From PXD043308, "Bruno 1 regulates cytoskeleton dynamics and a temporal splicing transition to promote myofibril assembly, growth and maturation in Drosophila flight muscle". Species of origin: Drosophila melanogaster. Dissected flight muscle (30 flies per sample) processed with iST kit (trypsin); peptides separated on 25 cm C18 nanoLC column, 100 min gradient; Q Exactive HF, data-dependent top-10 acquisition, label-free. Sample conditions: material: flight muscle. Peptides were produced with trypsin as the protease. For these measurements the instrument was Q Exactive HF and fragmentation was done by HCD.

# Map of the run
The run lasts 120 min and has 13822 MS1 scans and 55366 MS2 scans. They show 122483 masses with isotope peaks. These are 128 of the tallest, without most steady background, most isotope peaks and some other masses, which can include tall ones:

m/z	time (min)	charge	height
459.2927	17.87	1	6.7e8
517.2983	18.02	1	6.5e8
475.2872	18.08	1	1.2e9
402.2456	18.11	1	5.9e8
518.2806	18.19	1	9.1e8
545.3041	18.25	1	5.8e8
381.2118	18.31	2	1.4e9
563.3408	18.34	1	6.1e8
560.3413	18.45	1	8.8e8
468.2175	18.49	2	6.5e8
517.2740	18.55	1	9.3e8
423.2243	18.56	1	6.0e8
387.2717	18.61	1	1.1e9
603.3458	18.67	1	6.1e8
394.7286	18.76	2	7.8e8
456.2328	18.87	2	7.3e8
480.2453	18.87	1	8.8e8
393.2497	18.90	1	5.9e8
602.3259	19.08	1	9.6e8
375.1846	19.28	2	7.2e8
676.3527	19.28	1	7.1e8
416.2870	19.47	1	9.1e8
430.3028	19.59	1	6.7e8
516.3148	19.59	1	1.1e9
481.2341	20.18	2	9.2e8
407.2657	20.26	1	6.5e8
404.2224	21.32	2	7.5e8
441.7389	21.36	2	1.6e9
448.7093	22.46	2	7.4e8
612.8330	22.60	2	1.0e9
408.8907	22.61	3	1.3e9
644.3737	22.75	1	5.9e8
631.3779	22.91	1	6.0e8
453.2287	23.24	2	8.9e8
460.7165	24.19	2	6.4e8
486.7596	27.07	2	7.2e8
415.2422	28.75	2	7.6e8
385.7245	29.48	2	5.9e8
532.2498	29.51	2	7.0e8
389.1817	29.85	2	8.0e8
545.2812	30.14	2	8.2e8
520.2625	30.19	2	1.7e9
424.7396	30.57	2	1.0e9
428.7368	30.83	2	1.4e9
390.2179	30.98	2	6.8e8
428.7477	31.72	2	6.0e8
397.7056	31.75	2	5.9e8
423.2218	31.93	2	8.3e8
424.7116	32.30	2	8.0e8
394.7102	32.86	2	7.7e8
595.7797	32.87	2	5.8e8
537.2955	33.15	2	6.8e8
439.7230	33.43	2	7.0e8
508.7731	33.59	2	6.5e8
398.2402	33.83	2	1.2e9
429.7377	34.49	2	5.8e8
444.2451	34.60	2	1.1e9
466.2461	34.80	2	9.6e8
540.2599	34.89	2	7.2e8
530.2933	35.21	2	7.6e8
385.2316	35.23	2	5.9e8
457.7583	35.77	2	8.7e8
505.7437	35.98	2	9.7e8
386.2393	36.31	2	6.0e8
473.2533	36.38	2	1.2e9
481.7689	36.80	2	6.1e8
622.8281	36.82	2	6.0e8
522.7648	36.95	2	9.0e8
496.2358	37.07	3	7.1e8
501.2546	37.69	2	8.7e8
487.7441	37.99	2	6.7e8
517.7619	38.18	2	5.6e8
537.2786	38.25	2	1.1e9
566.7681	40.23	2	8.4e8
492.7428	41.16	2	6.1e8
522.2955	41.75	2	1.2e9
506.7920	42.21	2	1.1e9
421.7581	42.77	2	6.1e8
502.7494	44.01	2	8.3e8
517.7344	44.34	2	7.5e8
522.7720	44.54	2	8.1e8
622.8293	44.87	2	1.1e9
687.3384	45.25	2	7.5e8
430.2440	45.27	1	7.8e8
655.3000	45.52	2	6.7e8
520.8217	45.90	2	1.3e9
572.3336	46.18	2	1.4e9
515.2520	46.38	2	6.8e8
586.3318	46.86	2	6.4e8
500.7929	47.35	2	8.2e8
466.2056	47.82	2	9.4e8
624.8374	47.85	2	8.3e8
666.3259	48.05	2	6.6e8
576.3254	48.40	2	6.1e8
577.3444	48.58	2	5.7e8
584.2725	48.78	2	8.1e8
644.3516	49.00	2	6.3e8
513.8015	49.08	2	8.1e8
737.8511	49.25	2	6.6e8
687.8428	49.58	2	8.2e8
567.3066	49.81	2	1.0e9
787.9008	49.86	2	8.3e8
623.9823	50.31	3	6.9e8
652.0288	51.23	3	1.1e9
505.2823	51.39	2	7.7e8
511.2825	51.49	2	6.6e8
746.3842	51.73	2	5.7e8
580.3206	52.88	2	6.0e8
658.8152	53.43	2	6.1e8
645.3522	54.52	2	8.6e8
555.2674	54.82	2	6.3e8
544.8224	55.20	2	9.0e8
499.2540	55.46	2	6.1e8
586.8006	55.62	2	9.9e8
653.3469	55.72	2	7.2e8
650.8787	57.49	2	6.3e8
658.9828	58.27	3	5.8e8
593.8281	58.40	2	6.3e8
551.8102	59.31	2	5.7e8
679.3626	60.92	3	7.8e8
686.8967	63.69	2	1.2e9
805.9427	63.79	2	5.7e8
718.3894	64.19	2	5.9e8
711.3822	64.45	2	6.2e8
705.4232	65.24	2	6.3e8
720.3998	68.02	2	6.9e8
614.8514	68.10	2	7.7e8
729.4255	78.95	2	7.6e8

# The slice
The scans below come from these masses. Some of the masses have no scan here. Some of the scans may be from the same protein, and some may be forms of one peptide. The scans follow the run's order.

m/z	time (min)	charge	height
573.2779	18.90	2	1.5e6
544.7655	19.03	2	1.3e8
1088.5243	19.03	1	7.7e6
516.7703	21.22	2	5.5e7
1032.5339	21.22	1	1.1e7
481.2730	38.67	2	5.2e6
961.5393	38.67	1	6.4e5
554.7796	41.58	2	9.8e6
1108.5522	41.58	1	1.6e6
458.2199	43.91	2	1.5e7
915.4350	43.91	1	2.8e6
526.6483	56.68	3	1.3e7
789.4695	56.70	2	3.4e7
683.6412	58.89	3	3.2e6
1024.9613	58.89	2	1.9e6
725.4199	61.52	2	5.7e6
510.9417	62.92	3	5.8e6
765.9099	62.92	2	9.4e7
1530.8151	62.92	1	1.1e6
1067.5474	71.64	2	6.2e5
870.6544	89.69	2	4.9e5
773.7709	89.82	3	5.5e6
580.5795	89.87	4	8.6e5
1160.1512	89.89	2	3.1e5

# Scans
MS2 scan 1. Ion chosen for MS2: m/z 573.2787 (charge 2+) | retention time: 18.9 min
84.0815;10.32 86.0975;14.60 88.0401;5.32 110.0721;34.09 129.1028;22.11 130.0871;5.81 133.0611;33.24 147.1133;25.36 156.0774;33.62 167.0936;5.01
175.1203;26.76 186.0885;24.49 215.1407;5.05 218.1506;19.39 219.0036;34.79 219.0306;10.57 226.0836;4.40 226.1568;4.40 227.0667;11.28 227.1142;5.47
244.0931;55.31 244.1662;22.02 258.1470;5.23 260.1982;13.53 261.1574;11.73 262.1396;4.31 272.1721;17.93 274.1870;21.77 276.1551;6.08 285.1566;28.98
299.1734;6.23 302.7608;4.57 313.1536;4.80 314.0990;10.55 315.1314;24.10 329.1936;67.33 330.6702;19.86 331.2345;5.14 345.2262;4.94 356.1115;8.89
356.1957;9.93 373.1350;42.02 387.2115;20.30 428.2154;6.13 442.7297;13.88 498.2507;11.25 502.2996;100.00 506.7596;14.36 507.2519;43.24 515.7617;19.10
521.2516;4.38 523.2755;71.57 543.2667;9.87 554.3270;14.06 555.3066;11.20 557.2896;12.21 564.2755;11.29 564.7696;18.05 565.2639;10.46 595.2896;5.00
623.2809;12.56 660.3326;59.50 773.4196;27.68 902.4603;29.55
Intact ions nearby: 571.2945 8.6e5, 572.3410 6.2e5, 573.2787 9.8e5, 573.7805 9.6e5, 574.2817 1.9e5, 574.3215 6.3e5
Fragment assignments:
y1	175.1203
y2	272.1721
y3	329.1936
y4	523.2755
y4++	262.1396
y5	660.3326
y5++	330.6702
y6	773.4196
y6++	387.2115
y7	902.4603
y8++	515.7617
b2	244.0931
b3	373.1350
b5	623.2809
y7-H2O++	442.7297
y8-H2O++	506.7596
y8-NH3++	507.2519
b2-H2O	226.0836
b2-NH3	227.0667
b3-NH3	356.1115
a1	88.0401
prec-H2O++	564.2755
prec-NH3++	564.7696
imm. L/I	86.0975
imm. H	110.0721
Hits:
* DQELHH[+57.0215]GPR, likely
From: GM23292p (ND-B17, Q9V3W2), if the peptide is right

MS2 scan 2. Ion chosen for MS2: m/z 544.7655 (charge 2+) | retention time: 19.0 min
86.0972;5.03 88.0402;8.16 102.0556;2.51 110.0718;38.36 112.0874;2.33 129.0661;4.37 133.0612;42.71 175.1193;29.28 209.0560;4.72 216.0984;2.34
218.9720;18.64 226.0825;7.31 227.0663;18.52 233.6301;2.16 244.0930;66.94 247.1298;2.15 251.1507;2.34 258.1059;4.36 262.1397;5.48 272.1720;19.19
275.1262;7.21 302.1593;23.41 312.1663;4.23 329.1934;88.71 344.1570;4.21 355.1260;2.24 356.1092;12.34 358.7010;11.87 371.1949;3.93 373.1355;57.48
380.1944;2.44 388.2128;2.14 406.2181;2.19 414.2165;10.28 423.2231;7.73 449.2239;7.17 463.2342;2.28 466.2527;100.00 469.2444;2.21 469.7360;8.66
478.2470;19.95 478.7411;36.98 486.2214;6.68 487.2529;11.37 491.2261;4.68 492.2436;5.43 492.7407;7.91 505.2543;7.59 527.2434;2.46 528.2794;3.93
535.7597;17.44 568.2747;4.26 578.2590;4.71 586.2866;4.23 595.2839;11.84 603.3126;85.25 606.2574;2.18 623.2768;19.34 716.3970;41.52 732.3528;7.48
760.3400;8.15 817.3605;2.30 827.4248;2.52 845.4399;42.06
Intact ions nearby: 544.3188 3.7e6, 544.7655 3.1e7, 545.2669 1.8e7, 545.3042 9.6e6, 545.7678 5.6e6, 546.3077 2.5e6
Fragment assignments:
y1	175.1193
y2	272.1720
y3	329.1934
y4	466.2527
y4++	233.6301
y5	603.3126
y5++	302.1593
y6	716.3970
y6++	358.7010
y7	845.4399
y7++	423.2231
y8++	487.2529
b2	244.0930
b3	373.1355
b4	486.2214
b5	623.2768
b6	760.3400
b7	817.3605
y3-NH3	312.1663
y4-NH3	449.2239
y5-NH3	586.2866
y7-H2O	827.4248
y7-H2O++	414.2165
y8-H2O++	478.2470
y8-NH3++	478.7411
b2-H2O	226.0825
b2-NH3	227.0663
b3-H2O	355.1260
b3-NH3	356.1092
b5-NH3	606.2574
a1	88.0402
a2	216.0984
a5	595.2839
prec-H2O++	535.7597
int. HH-CO	247.1298
int. LH	251.1507
int. HH	275.1262
int. QEL	371.1949
int. ELH	380.1944
int. LHH	388.2128
imm. L/I	86.0972
imm. E	102.0556
imm. H	110.0718
imm. R-NH3	112.0874
Hits:
* DQELHHGPR, near certain
From: GM23292p (ND-B17, Q9V3W2)

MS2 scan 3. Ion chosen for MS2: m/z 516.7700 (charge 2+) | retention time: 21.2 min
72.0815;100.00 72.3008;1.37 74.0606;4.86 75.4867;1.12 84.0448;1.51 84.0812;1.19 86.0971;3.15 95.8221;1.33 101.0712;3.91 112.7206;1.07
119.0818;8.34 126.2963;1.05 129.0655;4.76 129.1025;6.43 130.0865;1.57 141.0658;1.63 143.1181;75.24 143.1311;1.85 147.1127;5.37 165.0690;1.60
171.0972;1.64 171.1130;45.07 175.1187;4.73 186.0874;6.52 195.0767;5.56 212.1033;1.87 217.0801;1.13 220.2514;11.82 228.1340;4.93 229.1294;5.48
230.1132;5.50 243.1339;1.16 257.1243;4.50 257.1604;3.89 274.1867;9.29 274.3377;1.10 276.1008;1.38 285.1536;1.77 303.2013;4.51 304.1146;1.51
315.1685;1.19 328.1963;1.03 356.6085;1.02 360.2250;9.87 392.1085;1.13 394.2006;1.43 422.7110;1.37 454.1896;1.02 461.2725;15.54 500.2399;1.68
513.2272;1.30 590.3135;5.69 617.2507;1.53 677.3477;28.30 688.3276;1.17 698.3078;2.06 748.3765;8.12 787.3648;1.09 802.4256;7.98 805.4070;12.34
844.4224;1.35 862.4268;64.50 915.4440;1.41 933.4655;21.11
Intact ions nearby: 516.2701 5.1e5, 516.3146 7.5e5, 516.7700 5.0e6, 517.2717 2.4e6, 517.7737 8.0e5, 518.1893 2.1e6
Fragment assignments:
y1	147.1127
y3	303.2013
y4	360.2250
y5	461.2725
y6	590.3135
y7	677.3477
y8	748.3765
y9	805.4070
y10	862.4268
y11	933.4655
b2	171.1130
b3	228.1340
b4	285.1536
b10	787.3648
y1-H2O	129.1025
y1-NH3	130.0865
y9-H2O++	394.2006
y10-H2O	844.4224
y10-H2O++	422.7110
y11-H2O	915.4440
a2	143.1181
a4	257.1604
int. AG-CO	101.0712
int. AG	129.0655
int. AGG	186.0874
int. SE	217.0801
int. AGGA	257.1243
int. TGGV	315.1685
imm. V	72.0815
imm. T	74.0606
imm. E-H2O	84.0448
imm. K-NH3	84.0812
Hits:
* VAGGASETGGVK, near certain
From: GM23292p (ND-B17, Q9V3W2)

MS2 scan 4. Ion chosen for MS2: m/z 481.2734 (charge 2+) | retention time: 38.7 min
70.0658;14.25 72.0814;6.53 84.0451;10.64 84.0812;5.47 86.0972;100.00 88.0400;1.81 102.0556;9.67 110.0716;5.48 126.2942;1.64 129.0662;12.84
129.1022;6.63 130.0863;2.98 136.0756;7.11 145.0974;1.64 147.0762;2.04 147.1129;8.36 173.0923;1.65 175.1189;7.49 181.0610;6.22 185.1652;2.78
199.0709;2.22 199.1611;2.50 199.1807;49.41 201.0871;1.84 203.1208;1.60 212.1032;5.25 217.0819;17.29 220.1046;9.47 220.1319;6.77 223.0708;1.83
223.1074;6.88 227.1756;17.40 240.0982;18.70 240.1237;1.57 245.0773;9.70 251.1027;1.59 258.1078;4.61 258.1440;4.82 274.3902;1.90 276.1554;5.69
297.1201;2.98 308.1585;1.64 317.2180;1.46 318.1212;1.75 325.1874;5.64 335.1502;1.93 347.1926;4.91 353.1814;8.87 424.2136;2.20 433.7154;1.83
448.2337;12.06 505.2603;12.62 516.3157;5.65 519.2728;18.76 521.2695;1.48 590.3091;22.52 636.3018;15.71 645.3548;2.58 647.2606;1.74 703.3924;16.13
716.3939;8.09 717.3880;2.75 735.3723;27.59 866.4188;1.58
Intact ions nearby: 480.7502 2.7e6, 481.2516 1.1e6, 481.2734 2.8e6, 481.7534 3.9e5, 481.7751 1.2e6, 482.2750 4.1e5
Fragment assignments:
y1	147.1129
y2	276.1554
y3	347.1926
y5	505.2603
y6	636.3018
y7	735.3723
b2	227.1756
y1-H2O	129.1022
y1-NH3	130.0863
y2-H2O	258.1440
a2	199.1807
int. TA-CO	145.0974
int. TA	173.0923
int. AE	201.0871
imm. V	72.0814
imm. E-H2O	84.0451
imm. K-NH3	84.0812
imm. L/I	86.0972
imm. E	102.0556
Hits:
* IIVMGTAEK, near certain
From: RE28319p (FipoQ, Q8IGU5)

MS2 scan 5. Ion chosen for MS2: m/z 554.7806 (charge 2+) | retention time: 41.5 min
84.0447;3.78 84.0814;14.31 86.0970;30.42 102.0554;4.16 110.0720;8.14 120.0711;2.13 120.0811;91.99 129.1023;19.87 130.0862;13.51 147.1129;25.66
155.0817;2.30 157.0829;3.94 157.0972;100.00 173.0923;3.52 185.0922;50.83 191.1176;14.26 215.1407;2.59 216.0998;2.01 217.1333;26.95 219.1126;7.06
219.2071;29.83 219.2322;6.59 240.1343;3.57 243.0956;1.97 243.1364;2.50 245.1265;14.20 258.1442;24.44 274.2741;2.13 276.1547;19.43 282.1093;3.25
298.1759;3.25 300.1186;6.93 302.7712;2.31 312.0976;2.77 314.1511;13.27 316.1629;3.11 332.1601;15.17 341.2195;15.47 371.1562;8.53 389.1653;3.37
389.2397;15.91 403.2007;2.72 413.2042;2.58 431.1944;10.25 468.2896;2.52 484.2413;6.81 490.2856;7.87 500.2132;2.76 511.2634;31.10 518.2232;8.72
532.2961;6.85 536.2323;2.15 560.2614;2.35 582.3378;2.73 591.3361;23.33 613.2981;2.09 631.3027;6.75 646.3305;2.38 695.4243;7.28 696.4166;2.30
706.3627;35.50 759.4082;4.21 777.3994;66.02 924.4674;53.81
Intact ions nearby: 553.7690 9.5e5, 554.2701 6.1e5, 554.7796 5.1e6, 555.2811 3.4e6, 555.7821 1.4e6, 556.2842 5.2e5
Fragment assignments:
y1	147.1129
y2	276.1547
y3	389.2397
y4	490.2856
y5	591.3361
y6	706.3627
y7	777.3994
y8	924.4674
y9++	511.2634
b2	185.0922
b3	332.1601
b4	403.2007
b5	518.2232
y1-H2O	129.1023
y1-NH3	130.0862
y2-H2O	258.1442
b3-H2O	314.1511
b5-H2O	500.2132
a2	157.0972
int. FA-CO	191.1176
int. TI	215.1407
int. PF-CO	217.1333
int. FA	219.1126
int. IE	243.1364
int. PF	245.1265
int. PFA	316.1629
int. ADTT	389.1653
int. PFAD	431.1944
imm. E-H2O	84.0447
imm. K-NH3	84.0814
imm. L/I	86.0970
imm. E	102.0554
imm. F	120.0811
Hits:
* SPFADTTIEK, near certain
From: RE28319p (FipoQ, Q8IGU5)

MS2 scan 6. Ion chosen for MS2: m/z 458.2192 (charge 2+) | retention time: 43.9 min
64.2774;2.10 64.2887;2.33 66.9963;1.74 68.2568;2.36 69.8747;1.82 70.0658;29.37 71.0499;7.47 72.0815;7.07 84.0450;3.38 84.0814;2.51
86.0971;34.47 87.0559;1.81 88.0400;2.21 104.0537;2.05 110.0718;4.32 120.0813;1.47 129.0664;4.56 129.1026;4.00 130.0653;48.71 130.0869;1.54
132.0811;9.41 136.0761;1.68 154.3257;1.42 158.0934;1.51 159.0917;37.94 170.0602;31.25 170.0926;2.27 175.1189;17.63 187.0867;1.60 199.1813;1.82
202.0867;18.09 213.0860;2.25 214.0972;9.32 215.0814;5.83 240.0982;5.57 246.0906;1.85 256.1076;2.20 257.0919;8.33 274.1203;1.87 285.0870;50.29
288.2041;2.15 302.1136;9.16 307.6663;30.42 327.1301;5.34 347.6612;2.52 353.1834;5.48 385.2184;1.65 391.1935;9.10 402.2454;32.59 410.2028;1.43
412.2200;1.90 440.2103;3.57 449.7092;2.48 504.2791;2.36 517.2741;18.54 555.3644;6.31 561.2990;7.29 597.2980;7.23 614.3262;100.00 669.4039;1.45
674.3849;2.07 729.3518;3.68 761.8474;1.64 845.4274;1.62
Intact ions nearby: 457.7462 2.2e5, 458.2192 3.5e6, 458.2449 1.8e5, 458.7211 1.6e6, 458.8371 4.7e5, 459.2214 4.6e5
Fragment assignments:
y1	175.1189
y2	288.2041
y3	402.2454
y4	517.2741
y5	614.3262
y5++	307.6663
y6	729.3518
b2	302.1136
y1-NH3	158.0934
y3-NH3	385.2184
y5-NH3	597.2980
a2	274.1203
prec-NH3++	449.7092
int. DP	213.0860
int. PDN	327.1301
int. PDNL	440.2103
imm. P	70.0658
imm. L/I	86.0971
imm. N	87.0559
imm. D	88.0400
imm. W	159.0917
Hits:
* WDPDNLR, near certain
From: RE28319p (FipoQ, Q8IGU5)

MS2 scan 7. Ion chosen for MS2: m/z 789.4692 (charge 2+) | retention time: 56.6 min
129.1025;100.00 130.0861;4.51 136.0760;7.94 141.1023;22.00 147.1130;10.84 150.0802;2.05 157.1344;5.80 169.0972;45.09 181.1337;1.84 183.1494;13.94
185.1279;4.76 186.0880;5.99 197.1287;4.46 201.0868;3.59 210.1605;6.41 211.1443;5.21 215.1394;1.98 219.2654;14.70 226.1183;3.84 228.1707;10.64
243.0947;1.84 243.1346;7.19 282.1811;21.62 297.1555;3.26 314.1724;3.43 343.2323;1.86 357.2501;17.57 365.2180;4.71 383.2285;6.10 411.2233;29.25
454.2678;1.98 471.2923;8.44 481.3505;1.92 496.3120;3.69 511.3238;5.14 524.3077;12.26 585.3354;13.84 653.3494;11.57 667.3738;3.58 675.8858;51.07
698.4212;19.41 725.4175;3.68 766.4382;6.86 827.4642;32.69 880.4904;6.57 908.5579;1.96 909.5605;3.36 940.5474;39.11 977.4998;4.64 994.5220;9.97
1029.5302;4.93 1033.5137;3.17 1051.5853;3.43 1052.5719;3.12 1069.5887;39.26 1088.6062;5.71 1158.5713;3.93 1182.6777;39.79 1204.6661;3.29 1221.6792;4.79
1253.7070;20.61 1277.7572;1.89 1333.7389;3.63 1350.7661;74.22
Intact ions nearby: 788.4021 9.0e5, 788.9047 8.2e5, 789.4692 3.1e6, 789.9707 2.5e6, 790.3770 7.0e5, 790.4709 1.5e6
Fragment assignments:
y1	147.1130
y3	357.2501
y4	471.2923
y5	585.3354
y6	698.4212
y7	827.4642
y8	940.5474
y9	1069.5887
y10	1182.6777
y11	1253.7070
y12	1350.7661
y12++	675.8858
y13++	725.4175
b2	228.1707
b11	1221.6792
y1-H2O	129.1025
y1-NH3	130.0861
y4-NH3	454.2678
y9-H2O	1051.5853
y9-NH3	1052.5719
y12-NH3	1333.7389
y12-NH3++	667.3738
b2-H2O	210.1605
b2-NH3	211.1443
b11-NH3	1204.6661
int. PA-CO	141.1023
int. AL-CO	157.1344
int. PA	169.0972
int. AL	185.1279
int. VP	197.1287
int. LE-CO	215.1394
int. LE	243.1346
int. PAL	282.1811
int. ALE	314.1724
int. PALE	411.2233
int. PALEL	524.3077
int. PALELE	653.3494
Hits:
* KVPALELELNNPIK, near certain
From: GM23292p (ND-B17, Q9V3W2)

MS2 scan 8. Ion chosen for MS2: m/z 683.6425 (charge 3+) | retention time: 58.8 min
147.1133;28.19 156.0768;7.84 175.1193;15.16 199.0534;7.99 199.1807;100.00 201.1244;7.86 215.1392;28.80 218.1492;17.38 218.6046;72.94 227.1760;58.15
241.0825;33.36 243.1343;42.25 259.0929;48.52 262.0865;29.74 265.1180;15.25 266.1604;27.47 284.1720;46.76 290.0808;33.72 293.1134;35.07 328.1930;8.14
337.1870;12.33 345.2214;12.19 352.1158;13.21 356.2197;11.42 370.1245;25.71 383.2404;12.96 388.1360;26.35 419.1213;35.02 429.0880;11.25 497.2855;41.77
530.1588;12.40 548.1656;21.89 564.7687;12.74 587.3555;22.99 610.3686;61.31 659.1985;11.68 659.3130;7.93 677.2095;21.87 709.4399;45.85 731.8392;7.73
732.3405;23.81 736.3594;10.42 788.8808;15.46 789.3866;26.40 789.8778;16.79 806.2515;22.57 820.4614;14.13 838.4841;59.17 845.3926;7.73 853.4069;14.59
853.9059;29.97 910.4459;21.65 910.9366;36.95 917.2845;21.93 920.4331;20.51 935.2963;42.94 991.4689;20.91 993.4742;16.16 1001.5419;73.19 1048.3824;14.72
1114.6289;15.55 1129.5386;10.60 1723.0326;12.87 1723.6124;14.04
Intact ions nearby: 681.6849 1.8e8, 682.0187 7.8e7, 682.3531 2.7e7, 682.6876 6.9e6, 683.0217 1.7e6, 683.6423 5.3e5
Fragment assignments:
y1	147.1133
y2	284.1720
y3	383.2404
y4	497.2855
y5	610.3686
y6	709.4399
y7	838.4841
y8	1001.5419
y9	1114.6289
b2	290.0808
b3	419.1213
b4	548.1656
b5	677.2095
b6	806.2515
b7	935.2963
b8	1048.3824
y2-H2O	266.1604
y7-H2O	820.4614
b4-H2O	530.1588
b5-H2O	659.1985
b7-H2O	917.2845
a2	262.0865
int. EI-CO	215.1392
int. EE-H2O	241.0825
int. EI	243.1343
int. EE	259.0929
int. YE-CO	265.1180
int. YE	293.1134
int. EEE-H2O	370.1245
int. EEE	388.1360
Hits:
* C[+57.0215]EEEEEEIYEVINVHK, near certain
From: RE28319p (FipoQ, Q8IGU5)

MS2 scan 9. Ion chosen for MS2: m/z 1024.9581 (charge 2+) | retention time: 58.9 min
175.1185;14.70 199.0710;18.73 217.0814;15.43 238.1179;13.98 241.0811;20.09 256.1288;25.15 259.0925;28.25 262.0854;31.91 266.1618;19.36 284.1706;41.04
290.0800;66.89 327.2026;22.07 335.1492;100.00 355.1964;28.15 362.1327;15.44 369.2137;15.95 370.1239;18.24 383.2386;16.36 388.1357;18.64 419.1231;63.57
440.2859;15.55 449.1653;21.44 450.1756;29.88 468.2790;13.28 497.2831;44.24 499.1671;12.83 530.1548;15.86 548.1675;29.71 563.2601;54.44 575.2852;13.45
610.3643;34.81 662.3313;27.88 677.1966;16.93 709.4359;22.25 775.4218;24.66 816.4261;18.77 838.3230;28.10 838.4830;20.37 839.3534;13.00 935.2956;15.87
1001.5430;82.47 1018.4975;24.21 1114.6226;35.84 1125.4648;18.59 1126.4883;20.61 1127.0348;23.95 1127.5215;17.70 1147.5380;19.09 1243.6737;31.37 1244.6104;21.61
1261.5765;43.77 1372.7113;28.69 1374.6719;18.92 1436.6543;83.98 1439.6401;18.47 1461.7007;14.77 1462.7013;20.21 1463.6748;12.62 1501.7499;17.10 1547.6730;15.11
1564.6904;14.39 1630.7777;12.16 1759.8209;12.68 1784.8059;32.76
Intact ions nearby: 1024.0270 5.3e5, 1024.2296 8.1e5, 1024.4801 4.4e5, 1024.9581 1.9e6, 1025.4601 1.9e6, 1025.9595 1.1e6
Same neutral mass as scan 8, in a different charge state and at about the same time. Shared peaks include scan 8's y2, y3, y4, y5, y6, y7, y8 and y9.
Fragment assignments:
y2	284.1706
y3	383.2386
y4	497.2831
y5	610.3643
y6	709.4359
y7	838.4830
y8	1001.5430
y9	1114.6226
y10	1243.6737
y11	1372.7113
y12	1501.7499
y13	1630.7777
y14	1759.8209
b2	290.0800
b3	419.1231
b4	548.1675
b5	677.1966
b7	935.2956
y2-H2O	266.1618
b4-H2O	530.1548
a2	262.0854
int. VIN	327.2026
int. EEE-H2O	370.1239
int. EEE	388.1357
Hits:
* C[+57.0215]EEEEEEIYEVINVHK, near certain
From: RE28319p (FipoQ, Q8IGU5)

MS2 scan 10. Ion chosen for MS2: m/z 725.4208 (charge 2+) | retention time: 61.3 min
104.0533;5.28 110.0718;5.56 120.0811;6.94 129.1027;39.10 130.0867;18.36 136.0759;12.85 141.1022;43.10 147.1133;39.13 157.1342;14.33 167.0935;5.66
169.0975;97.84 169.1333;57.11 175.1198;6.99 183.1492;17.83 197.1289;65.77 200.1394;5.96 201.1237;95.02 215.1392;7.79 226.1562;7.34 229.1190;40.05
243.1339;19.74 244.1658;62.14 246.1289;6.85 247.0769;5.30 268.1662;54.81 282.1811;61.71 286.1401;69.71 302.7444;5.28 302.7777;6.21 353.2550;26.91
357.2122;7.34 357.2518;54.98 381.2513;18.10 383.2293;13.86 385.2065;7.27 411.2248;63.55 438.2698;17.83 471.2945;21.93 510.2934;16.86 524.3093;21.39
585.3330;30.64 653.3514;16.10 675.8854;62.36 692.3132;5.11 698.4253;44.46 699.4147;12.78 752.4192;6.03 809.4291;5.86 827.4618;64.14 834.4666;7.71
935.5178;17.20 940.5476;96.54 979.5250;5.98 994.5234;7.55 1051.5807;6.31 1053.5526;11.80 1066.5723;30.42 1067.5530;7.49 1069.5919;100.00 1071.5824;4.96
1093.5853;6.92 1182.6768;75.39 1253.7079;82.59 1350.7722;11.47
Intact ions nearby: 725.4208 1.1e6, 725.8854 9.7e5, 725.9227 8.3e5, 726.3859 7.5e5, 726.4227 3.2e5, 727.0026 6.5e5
Compared with scan 7, this peptide measures about 128.10 Da lighter. Recurring here: scan 7's y6, y7, y8, y9, y10, y11, y12 and y12++. Moved by the same mass: scan 7's b11 to 1093.5853 (b10 here).
Fragment assignments:
y1	147.1133
y3	357.2518
y4	471.2945
y5	585.3330
y6	698.4253
y7	827.4618
y8	940.5476
y9	1069.5919
y10	1182.6768
y11	1253.7079
y12	1350.7722
y12++	675.8854
b2	197.1289
b3	268.1662
b4	381.2513
b5	510.2934
b7	752.4192
b10	1093.5853
y1-H2O	129.1027
y1-NH3	130.0867
y9-H2O	1051.5807
a2	169.1333
a4	353.2550
int. PA-CO	141.1022
int. PA	169.0975
int. LE-CO	215.1392
int. LE	243.1339
int. PAL	282.1811
int. PALE	411.2248
int. PALEL	524.3093
int. PALELE	653.3514
Hits:
* VPALELELNNPIK, near certain
From: GM23292p (ND-B17, Q9V3W2)

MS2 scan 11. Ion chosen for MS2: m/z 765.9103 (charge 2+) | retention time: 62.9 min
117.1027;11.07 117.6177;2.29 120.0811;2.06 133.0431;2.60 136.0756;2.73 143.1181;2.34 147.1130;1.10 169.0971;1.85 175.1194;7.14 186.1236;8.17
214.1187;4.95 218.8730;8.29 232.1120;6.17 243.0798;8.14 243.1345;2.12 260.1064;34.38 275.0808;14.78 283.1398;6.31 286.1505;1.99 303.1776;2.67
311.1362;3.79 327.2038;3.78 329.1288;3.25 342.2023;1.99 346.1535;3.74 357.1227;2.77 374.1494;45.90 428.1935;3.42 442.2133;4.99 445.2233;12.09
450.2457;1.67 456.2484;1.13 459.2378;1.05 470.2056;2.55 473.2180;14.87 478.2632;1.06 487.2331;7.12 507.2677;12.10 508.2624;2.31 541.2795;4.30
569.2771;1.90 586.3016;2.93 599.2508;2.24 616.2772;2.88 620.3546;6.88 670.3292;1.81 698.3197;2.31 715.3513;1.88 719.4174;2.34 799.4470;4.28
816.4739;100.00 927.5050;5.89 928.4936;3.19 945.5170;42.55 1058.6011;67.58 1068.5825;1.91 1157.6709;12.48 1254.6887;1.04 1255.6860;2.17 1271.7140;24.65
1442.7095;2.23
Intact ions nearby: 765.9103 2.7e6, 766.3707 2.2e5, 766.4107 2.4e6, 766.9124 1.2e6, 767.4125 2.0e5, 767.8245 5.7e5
Fragment assignments:
y1	175.1194
y2	303.1776
y3	450.2457
y4	507.2677
y5	620.3546
y6	719.4174
y7	816.4739
y8	945.5170
y9	1058.6011
y10	1157.6709
y11	1271.7140
b2	260.1064
b3	374.1494
b4	473.2180
b5	586.3016
b6	715.3513
y2-NH3	286.1505
y7-NH3	799.4470
y8-H2O	927.5050
y8-NH3	928.4936
y11-NH3	1254.6887
b3-NH3	357.1227
b5-NH3	569.2771
b6-NH3	698.3197
a2	232.1120
a3	346.1535
a4	445.2233
int. NV-CO	186.1236
int. NV	214.1187
int. LE	243.1345
int. C[+57.0215]N	275.0808
int. NVL	327.2038
int. VLE	342.2023
int. NVLE	456.2484
int. C[+57.0215]NVL	487.2331
imm. F	120.0811
imm. C(cam)	133.0431
Hits:
* VC[+57.0215]NVLEPVLGFQR, near certain
From: GM23292p (ND-B17, Q9V3W2)

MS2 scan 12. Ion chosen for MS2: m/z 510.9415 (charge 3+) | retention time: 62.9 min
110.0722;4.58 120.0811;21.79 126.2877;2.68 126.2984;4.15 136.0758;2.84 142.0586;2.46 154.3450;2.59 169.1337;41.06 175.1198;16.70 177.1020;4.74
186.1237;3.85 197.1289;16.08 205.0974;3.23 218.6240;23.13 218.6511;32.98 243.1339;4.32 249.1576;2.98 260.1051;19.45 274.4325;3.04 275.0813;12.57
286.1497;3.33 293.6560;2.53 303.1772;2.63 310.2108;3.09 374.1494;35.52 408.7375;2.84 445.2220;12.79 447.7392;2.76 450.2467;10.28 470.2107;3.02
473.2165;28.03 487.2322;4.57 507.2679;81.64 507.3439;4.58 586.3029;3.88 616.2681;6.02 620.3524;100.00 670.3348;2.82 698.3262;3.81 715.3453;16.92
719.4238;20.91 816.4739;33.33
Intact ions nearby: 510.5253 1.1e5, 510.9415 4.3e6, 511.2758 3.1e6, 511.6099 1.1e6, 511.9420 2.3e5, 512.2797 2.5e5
Same neutral mass as scan 11, at another charge and at about the same time. The peaks in common include that scan's b6, y1, y2, y3, y4, y5, y6 and y7.
Fragment assignments:
y1	175.1198
y2	303.1772
y3	450.2467
y4	507.2679
y5	620.3524
y6	719.4238
y7	816.4739
y7++	408.7375
b2	260.1051
b3	374.1494
b4	473.2165
b5	586.3029
b6	715.3453
y2-NH3	286.1497
a4	445.2220
int. PV-CO	169.1337
int. GF-CO	177.1020
int. PV	197.1289
int. GF	205.0974
int. LE	243.1339
int. C[+57.0215]N	275.0813
int. PVL	310.2108
int. C[+57.0215]NVL	487.2322
imm. F	120.0811
Hits:
* VC[+57.0215]NVLEPVLGFQR, near certain
From: GM23292p (ND-B17, Q9V3W2)

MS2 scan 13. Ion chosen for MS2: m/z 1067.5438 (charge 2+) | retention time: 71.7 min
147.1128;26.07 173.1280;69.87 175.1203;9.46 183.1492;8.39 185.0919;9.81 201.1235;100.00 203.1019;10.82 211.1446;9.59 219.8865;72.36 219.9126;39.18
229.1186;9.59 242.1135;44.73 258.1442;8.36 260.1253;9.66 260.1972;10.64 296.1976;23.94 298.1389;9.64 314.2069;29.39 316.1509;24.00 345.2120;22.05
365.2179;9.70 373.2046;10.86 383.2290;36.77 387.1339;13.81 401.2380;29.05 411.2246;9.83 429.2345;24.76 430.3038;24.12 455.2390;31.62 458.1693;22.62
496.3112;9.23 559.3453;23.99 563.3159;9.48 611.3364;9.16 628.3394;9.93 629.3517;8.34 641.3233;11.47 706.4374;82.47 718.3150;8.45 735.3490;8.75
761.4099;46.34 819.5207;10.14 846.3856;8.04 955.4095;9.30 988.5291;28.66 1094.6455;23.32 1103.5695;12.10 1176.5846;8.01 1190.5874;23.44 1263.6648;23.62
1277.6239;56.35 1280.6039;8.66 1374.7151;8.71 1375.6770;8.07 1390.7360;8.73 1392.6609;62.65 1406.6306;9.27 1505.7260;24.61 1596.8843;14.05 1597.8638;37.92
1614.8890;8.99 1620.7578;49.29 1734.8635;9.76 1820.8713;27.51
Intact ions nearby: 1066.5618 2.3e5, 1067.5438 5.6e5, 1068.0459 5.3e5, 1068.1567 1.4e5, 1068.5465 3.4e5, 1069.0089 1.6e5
Fragment assignments:
y1	147.1128
y2	260.1972
y4	430.3038
y5	559.3453
y7	761.4099
y9	988.5291
y10	1103.5695
y11	1190.5874
y12	1277.6239
y13	1392.6609
y14	1505.7260
y15	1620.7578
y17	1820.8713
b2	201.1235
b3	314.2069
b4	401.2380
b6	629.3517
b3-H2O	296.1976
b4-H2O	383.2290
b5-H2O	496.3112
b6-H2O	611.3364
a2	173.1280
int. LD	229.1186
int. SLD-H2O	298.1389
int. SLD	316.1509
int. ISLD	429.2345
Hits:
* SLISLDLDSSDNISDEGLLK, near certain
From: RE28319p (FipoQ, Q8IGU5)

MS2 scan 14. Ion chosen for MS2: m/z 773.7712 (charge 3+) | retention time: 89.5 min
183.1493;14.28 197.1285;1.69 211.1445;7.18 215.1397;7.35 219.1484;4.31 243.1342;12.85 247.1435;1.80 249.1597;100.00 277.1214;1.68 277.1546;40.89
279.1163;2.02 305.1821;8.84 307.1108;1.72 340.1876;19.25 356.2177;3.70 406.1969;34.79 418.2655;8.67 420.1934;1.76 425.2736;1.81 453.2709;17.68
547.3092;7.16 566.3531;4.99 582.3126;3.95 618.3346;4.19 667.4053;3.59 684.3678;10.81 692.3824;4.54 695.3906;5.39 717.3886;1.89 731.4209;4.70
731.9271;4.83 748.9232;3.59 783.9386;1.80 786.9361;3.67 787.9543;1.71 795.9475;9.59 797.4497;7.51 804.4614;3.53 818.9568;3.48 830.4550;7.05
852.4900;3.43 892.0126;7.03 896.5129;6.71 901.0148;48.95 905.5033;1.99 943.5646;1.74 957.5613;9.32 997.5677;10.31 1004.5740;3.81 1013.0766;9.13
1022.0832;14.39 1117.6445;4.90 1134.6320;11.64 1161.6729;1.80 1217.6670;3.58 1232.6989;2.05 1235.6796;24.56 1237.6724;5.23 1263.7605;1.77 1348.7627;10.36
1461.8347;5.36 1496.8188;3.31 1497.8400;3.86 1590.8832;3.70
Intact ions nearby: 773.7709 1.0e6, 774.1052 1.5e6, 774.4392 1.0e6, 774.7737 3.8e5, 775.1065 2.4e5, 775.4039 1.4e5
Fragment assignments:
y3	305.1821
y4	418.2655
y5	547.3092
y6	684.3678
y7	797.4497
y8	896.5129
y9	997.5677
y10	1134.6320
y11	1235.6796
y11++	618.3346
y12	1348.7627
y13	1461.8347
y13++	731.4209
y14	1590.8832
y14++	795.9475
y15++	852.4900
y16++	901.0148
y17++	957.5613
y18++	1022.0832
b2	277.1546
b3	406.1969
y11-H2O	1217.6670
y14-H2O++	786.9361
y16-H2O++	892.0126
y18-H2O++	1013.0766
a2	249.1597
int. LP-CO	183.1493
int. IT-H2O	197.1285
int. LP	211.1445
int. IT	215.1397
int. IE	243.1342
int. ELP	340.1876
int. IEL	356.2177
int. IELP	453.2709
int. PIELI	566.3531
int. PIELIT	667.4053
y13++ M+1	731.9271
Hits:
* YIELPIELITHTVLHELSAK, near certain
From: RE28319p (FipoQ, Q8IGU5)

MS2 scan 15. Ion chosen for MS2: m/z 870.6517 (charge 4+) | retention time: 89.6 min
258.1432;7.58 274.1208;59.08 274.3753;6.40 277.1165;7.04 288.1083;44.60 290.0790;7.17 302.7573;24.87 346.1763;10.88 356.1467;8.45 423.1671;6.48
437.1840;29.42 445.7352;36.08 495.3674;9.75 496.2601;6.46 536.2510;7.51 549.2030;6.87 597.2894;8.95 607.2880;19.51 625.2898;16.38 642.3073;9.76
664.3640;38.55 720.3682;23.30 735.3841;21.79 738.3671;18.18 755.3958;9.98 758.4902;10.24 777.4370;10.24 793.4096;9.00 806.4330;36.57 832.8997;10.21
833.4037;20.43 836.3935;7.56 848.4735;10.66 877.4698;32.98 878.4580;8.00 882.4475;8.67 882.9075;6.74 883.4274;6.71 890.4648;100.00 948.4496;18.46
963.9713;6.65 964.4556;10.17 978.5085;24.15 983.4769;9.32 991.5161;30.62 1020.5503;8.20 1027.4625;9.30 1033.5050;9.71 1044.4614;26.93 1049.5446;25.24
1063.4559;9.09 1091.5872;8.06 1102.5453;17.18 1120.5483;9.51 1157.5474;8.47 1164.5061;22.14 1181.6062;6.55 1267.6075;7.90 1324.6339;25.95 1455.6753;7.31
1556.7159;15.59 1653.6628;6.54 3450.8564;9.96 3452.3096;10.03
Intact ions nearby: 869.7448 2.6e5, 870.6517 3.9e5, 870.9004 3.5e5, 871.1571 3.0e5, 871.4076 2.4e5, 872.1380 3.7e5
Fragment assignments: nothing assigned
Hits: unknown

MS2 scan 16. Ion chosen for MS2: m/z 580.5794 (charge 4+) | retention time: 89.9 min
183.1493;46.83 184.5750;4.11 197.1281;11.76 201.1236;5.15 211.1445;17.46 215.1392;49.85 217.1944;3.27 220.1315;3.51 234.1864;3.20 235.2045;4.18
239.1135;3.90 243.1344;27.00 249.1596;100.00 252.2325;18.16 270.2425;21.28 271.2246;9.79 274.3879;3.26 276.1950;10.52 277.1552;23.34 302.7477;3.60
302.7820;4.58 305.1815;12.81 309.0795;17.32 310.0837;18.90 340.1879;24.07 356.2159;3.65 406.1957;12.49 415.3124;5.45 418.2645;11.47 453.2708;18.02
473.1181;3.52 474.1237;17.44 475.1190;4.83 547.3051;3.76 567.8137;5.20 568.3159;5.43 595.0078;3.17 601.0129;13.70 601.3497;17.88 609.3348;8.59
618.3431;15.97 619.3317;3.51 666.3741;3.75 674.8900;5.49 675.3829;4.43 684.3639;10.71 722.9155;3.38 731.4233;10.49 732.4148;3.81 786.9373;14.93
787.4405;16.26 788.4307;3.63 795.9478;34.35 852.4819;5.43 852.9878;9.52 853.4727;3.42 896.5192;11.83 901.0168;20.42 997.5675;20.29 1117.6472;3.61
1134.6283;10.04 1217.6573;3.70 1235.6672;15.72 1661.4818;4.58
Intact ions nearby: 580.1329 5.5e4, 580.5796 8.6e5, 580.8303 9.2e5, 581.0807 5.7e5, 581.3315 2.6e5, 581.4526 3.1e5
Same neutral mass as scan 14, in a different charge state and at about the same time. The peaks in common include scan 14's y9, y10, y11, y11++, y13++, y14++, y15++ and y16++.
Fragment assignments:
y3	305.1815
y4	418.2645
y5	547.3051
y6	684.3639
y8	896.5192
y9	997.5675
y10	1134.6283
y10++	567.8137
y11	1235.6672
y11++	618.3431
y12++	674.8900
y13++	731.4233
y14++	795.9478
y15++	852.4819
y16++	901.0168
y16+++	601.0129
b2	277.1552
b3	406.1957
y2-NH3	201.1236
y11-H2O	1217.6573
y11-H2O++	609.3348
y12-NH3++	666.3741
y13-NH3++	722.9155
y14-H2O++	786.9373
y14-NH3++	787.4405
a2	249.1596
int. LP-CO	183.1493
int. IT-H2O	197.1281
int. LP	211.1445
int. IT	215.1392
int. TH	239.1135
int. IE	243.1344
int. ELP	340.1879
int. IEL	356.2159
int. IELP	453.2708
y10++ M+1	568.3159
y16+++ M+1	601.3497
y15++ M+1	852.9878
Hits:
* YIELPIELITHTVLHELSAK, near certain
From: RE28319p (FipoQ, Q8IGU5)

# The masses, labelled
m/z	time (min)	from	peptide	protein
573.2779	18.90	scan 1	DQELHH[+57.0215]GPR (uncertain)	ND-B17, if the peptide is right
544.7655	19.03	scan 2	DQELHHGPR	ND-B17
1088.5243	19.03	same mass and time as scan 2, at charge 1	DQELHHGPR	ND-B17
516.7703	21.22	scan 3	VAGGASETGGVK	ND-B17
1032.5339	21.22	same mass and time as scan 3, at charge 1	VAGGASETGGVK	ND-B17
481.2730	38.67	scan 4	IIVMGTAEK	FipoQ
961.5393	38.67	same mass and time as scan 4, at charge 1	IIVMGTAEK	FipoQ
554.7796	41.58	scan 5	SPFADTTIEK	FipoQ
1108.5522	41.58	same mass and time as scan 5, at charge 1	SPFADTTIEK	FipoQ
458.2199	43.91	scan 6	WDPDNLR	FipoQ
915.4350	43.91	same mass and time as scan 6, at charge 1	WDPDNLR	FipoQ
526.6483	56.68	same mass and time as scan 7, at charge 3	KVPALELELNNPIK	ND-B17
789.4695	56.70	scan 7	KVPALELELNNPIK	ND-B17
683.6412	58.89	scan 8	C[+57.0215]EEEEEEIYEVINVHK	FipoQ
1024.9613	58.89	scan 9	C[+57.0215]EEEEEEIYEVINVHK	FipoQ
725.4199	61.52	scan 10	VPALELELNNPIK	ND-B17
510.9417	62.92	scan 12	VC[+57.0215]NVLEPVLGFQR	ND-B17
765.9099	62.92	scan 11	VC[+57.0215]NVLEPVLGFQR	ND-B17
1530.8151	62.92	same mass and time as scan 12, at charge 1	VC[+57.0215]NVLEPVLGFQR	ND-B17
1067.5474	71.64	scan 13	SLISLDLDSSDNISDEGLLK	FipoQ
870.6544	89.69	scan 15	not assigned	-
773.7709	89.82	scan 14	YIELPIELITHTVLHELSAK	FipoQ
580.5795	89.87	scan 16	YIELPIELITHTVLHELSAK	FipoQ
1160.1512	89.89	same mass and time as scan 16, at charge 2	YIELPIELITHTVLHELSAK	FipoQ

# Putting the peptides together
- Scans 2, 3, 7, 10, 11 and 12: 5 peptides of GM23292p (ND-B17, Q9V3W2). These scans cover residues 2-13, 45-67 and 77-89 of its 167 residues. Scan 1 may belong here too.
- Scans 4, 5, 6, 8, 9, 13, 14 and 16: 6 peptides of RE28319p (FipoQ, Q8IGU5). These scans cover residues 71-80, 152-171, 240-255, 392-411, 448-456 and 484-490 of its 559 residues.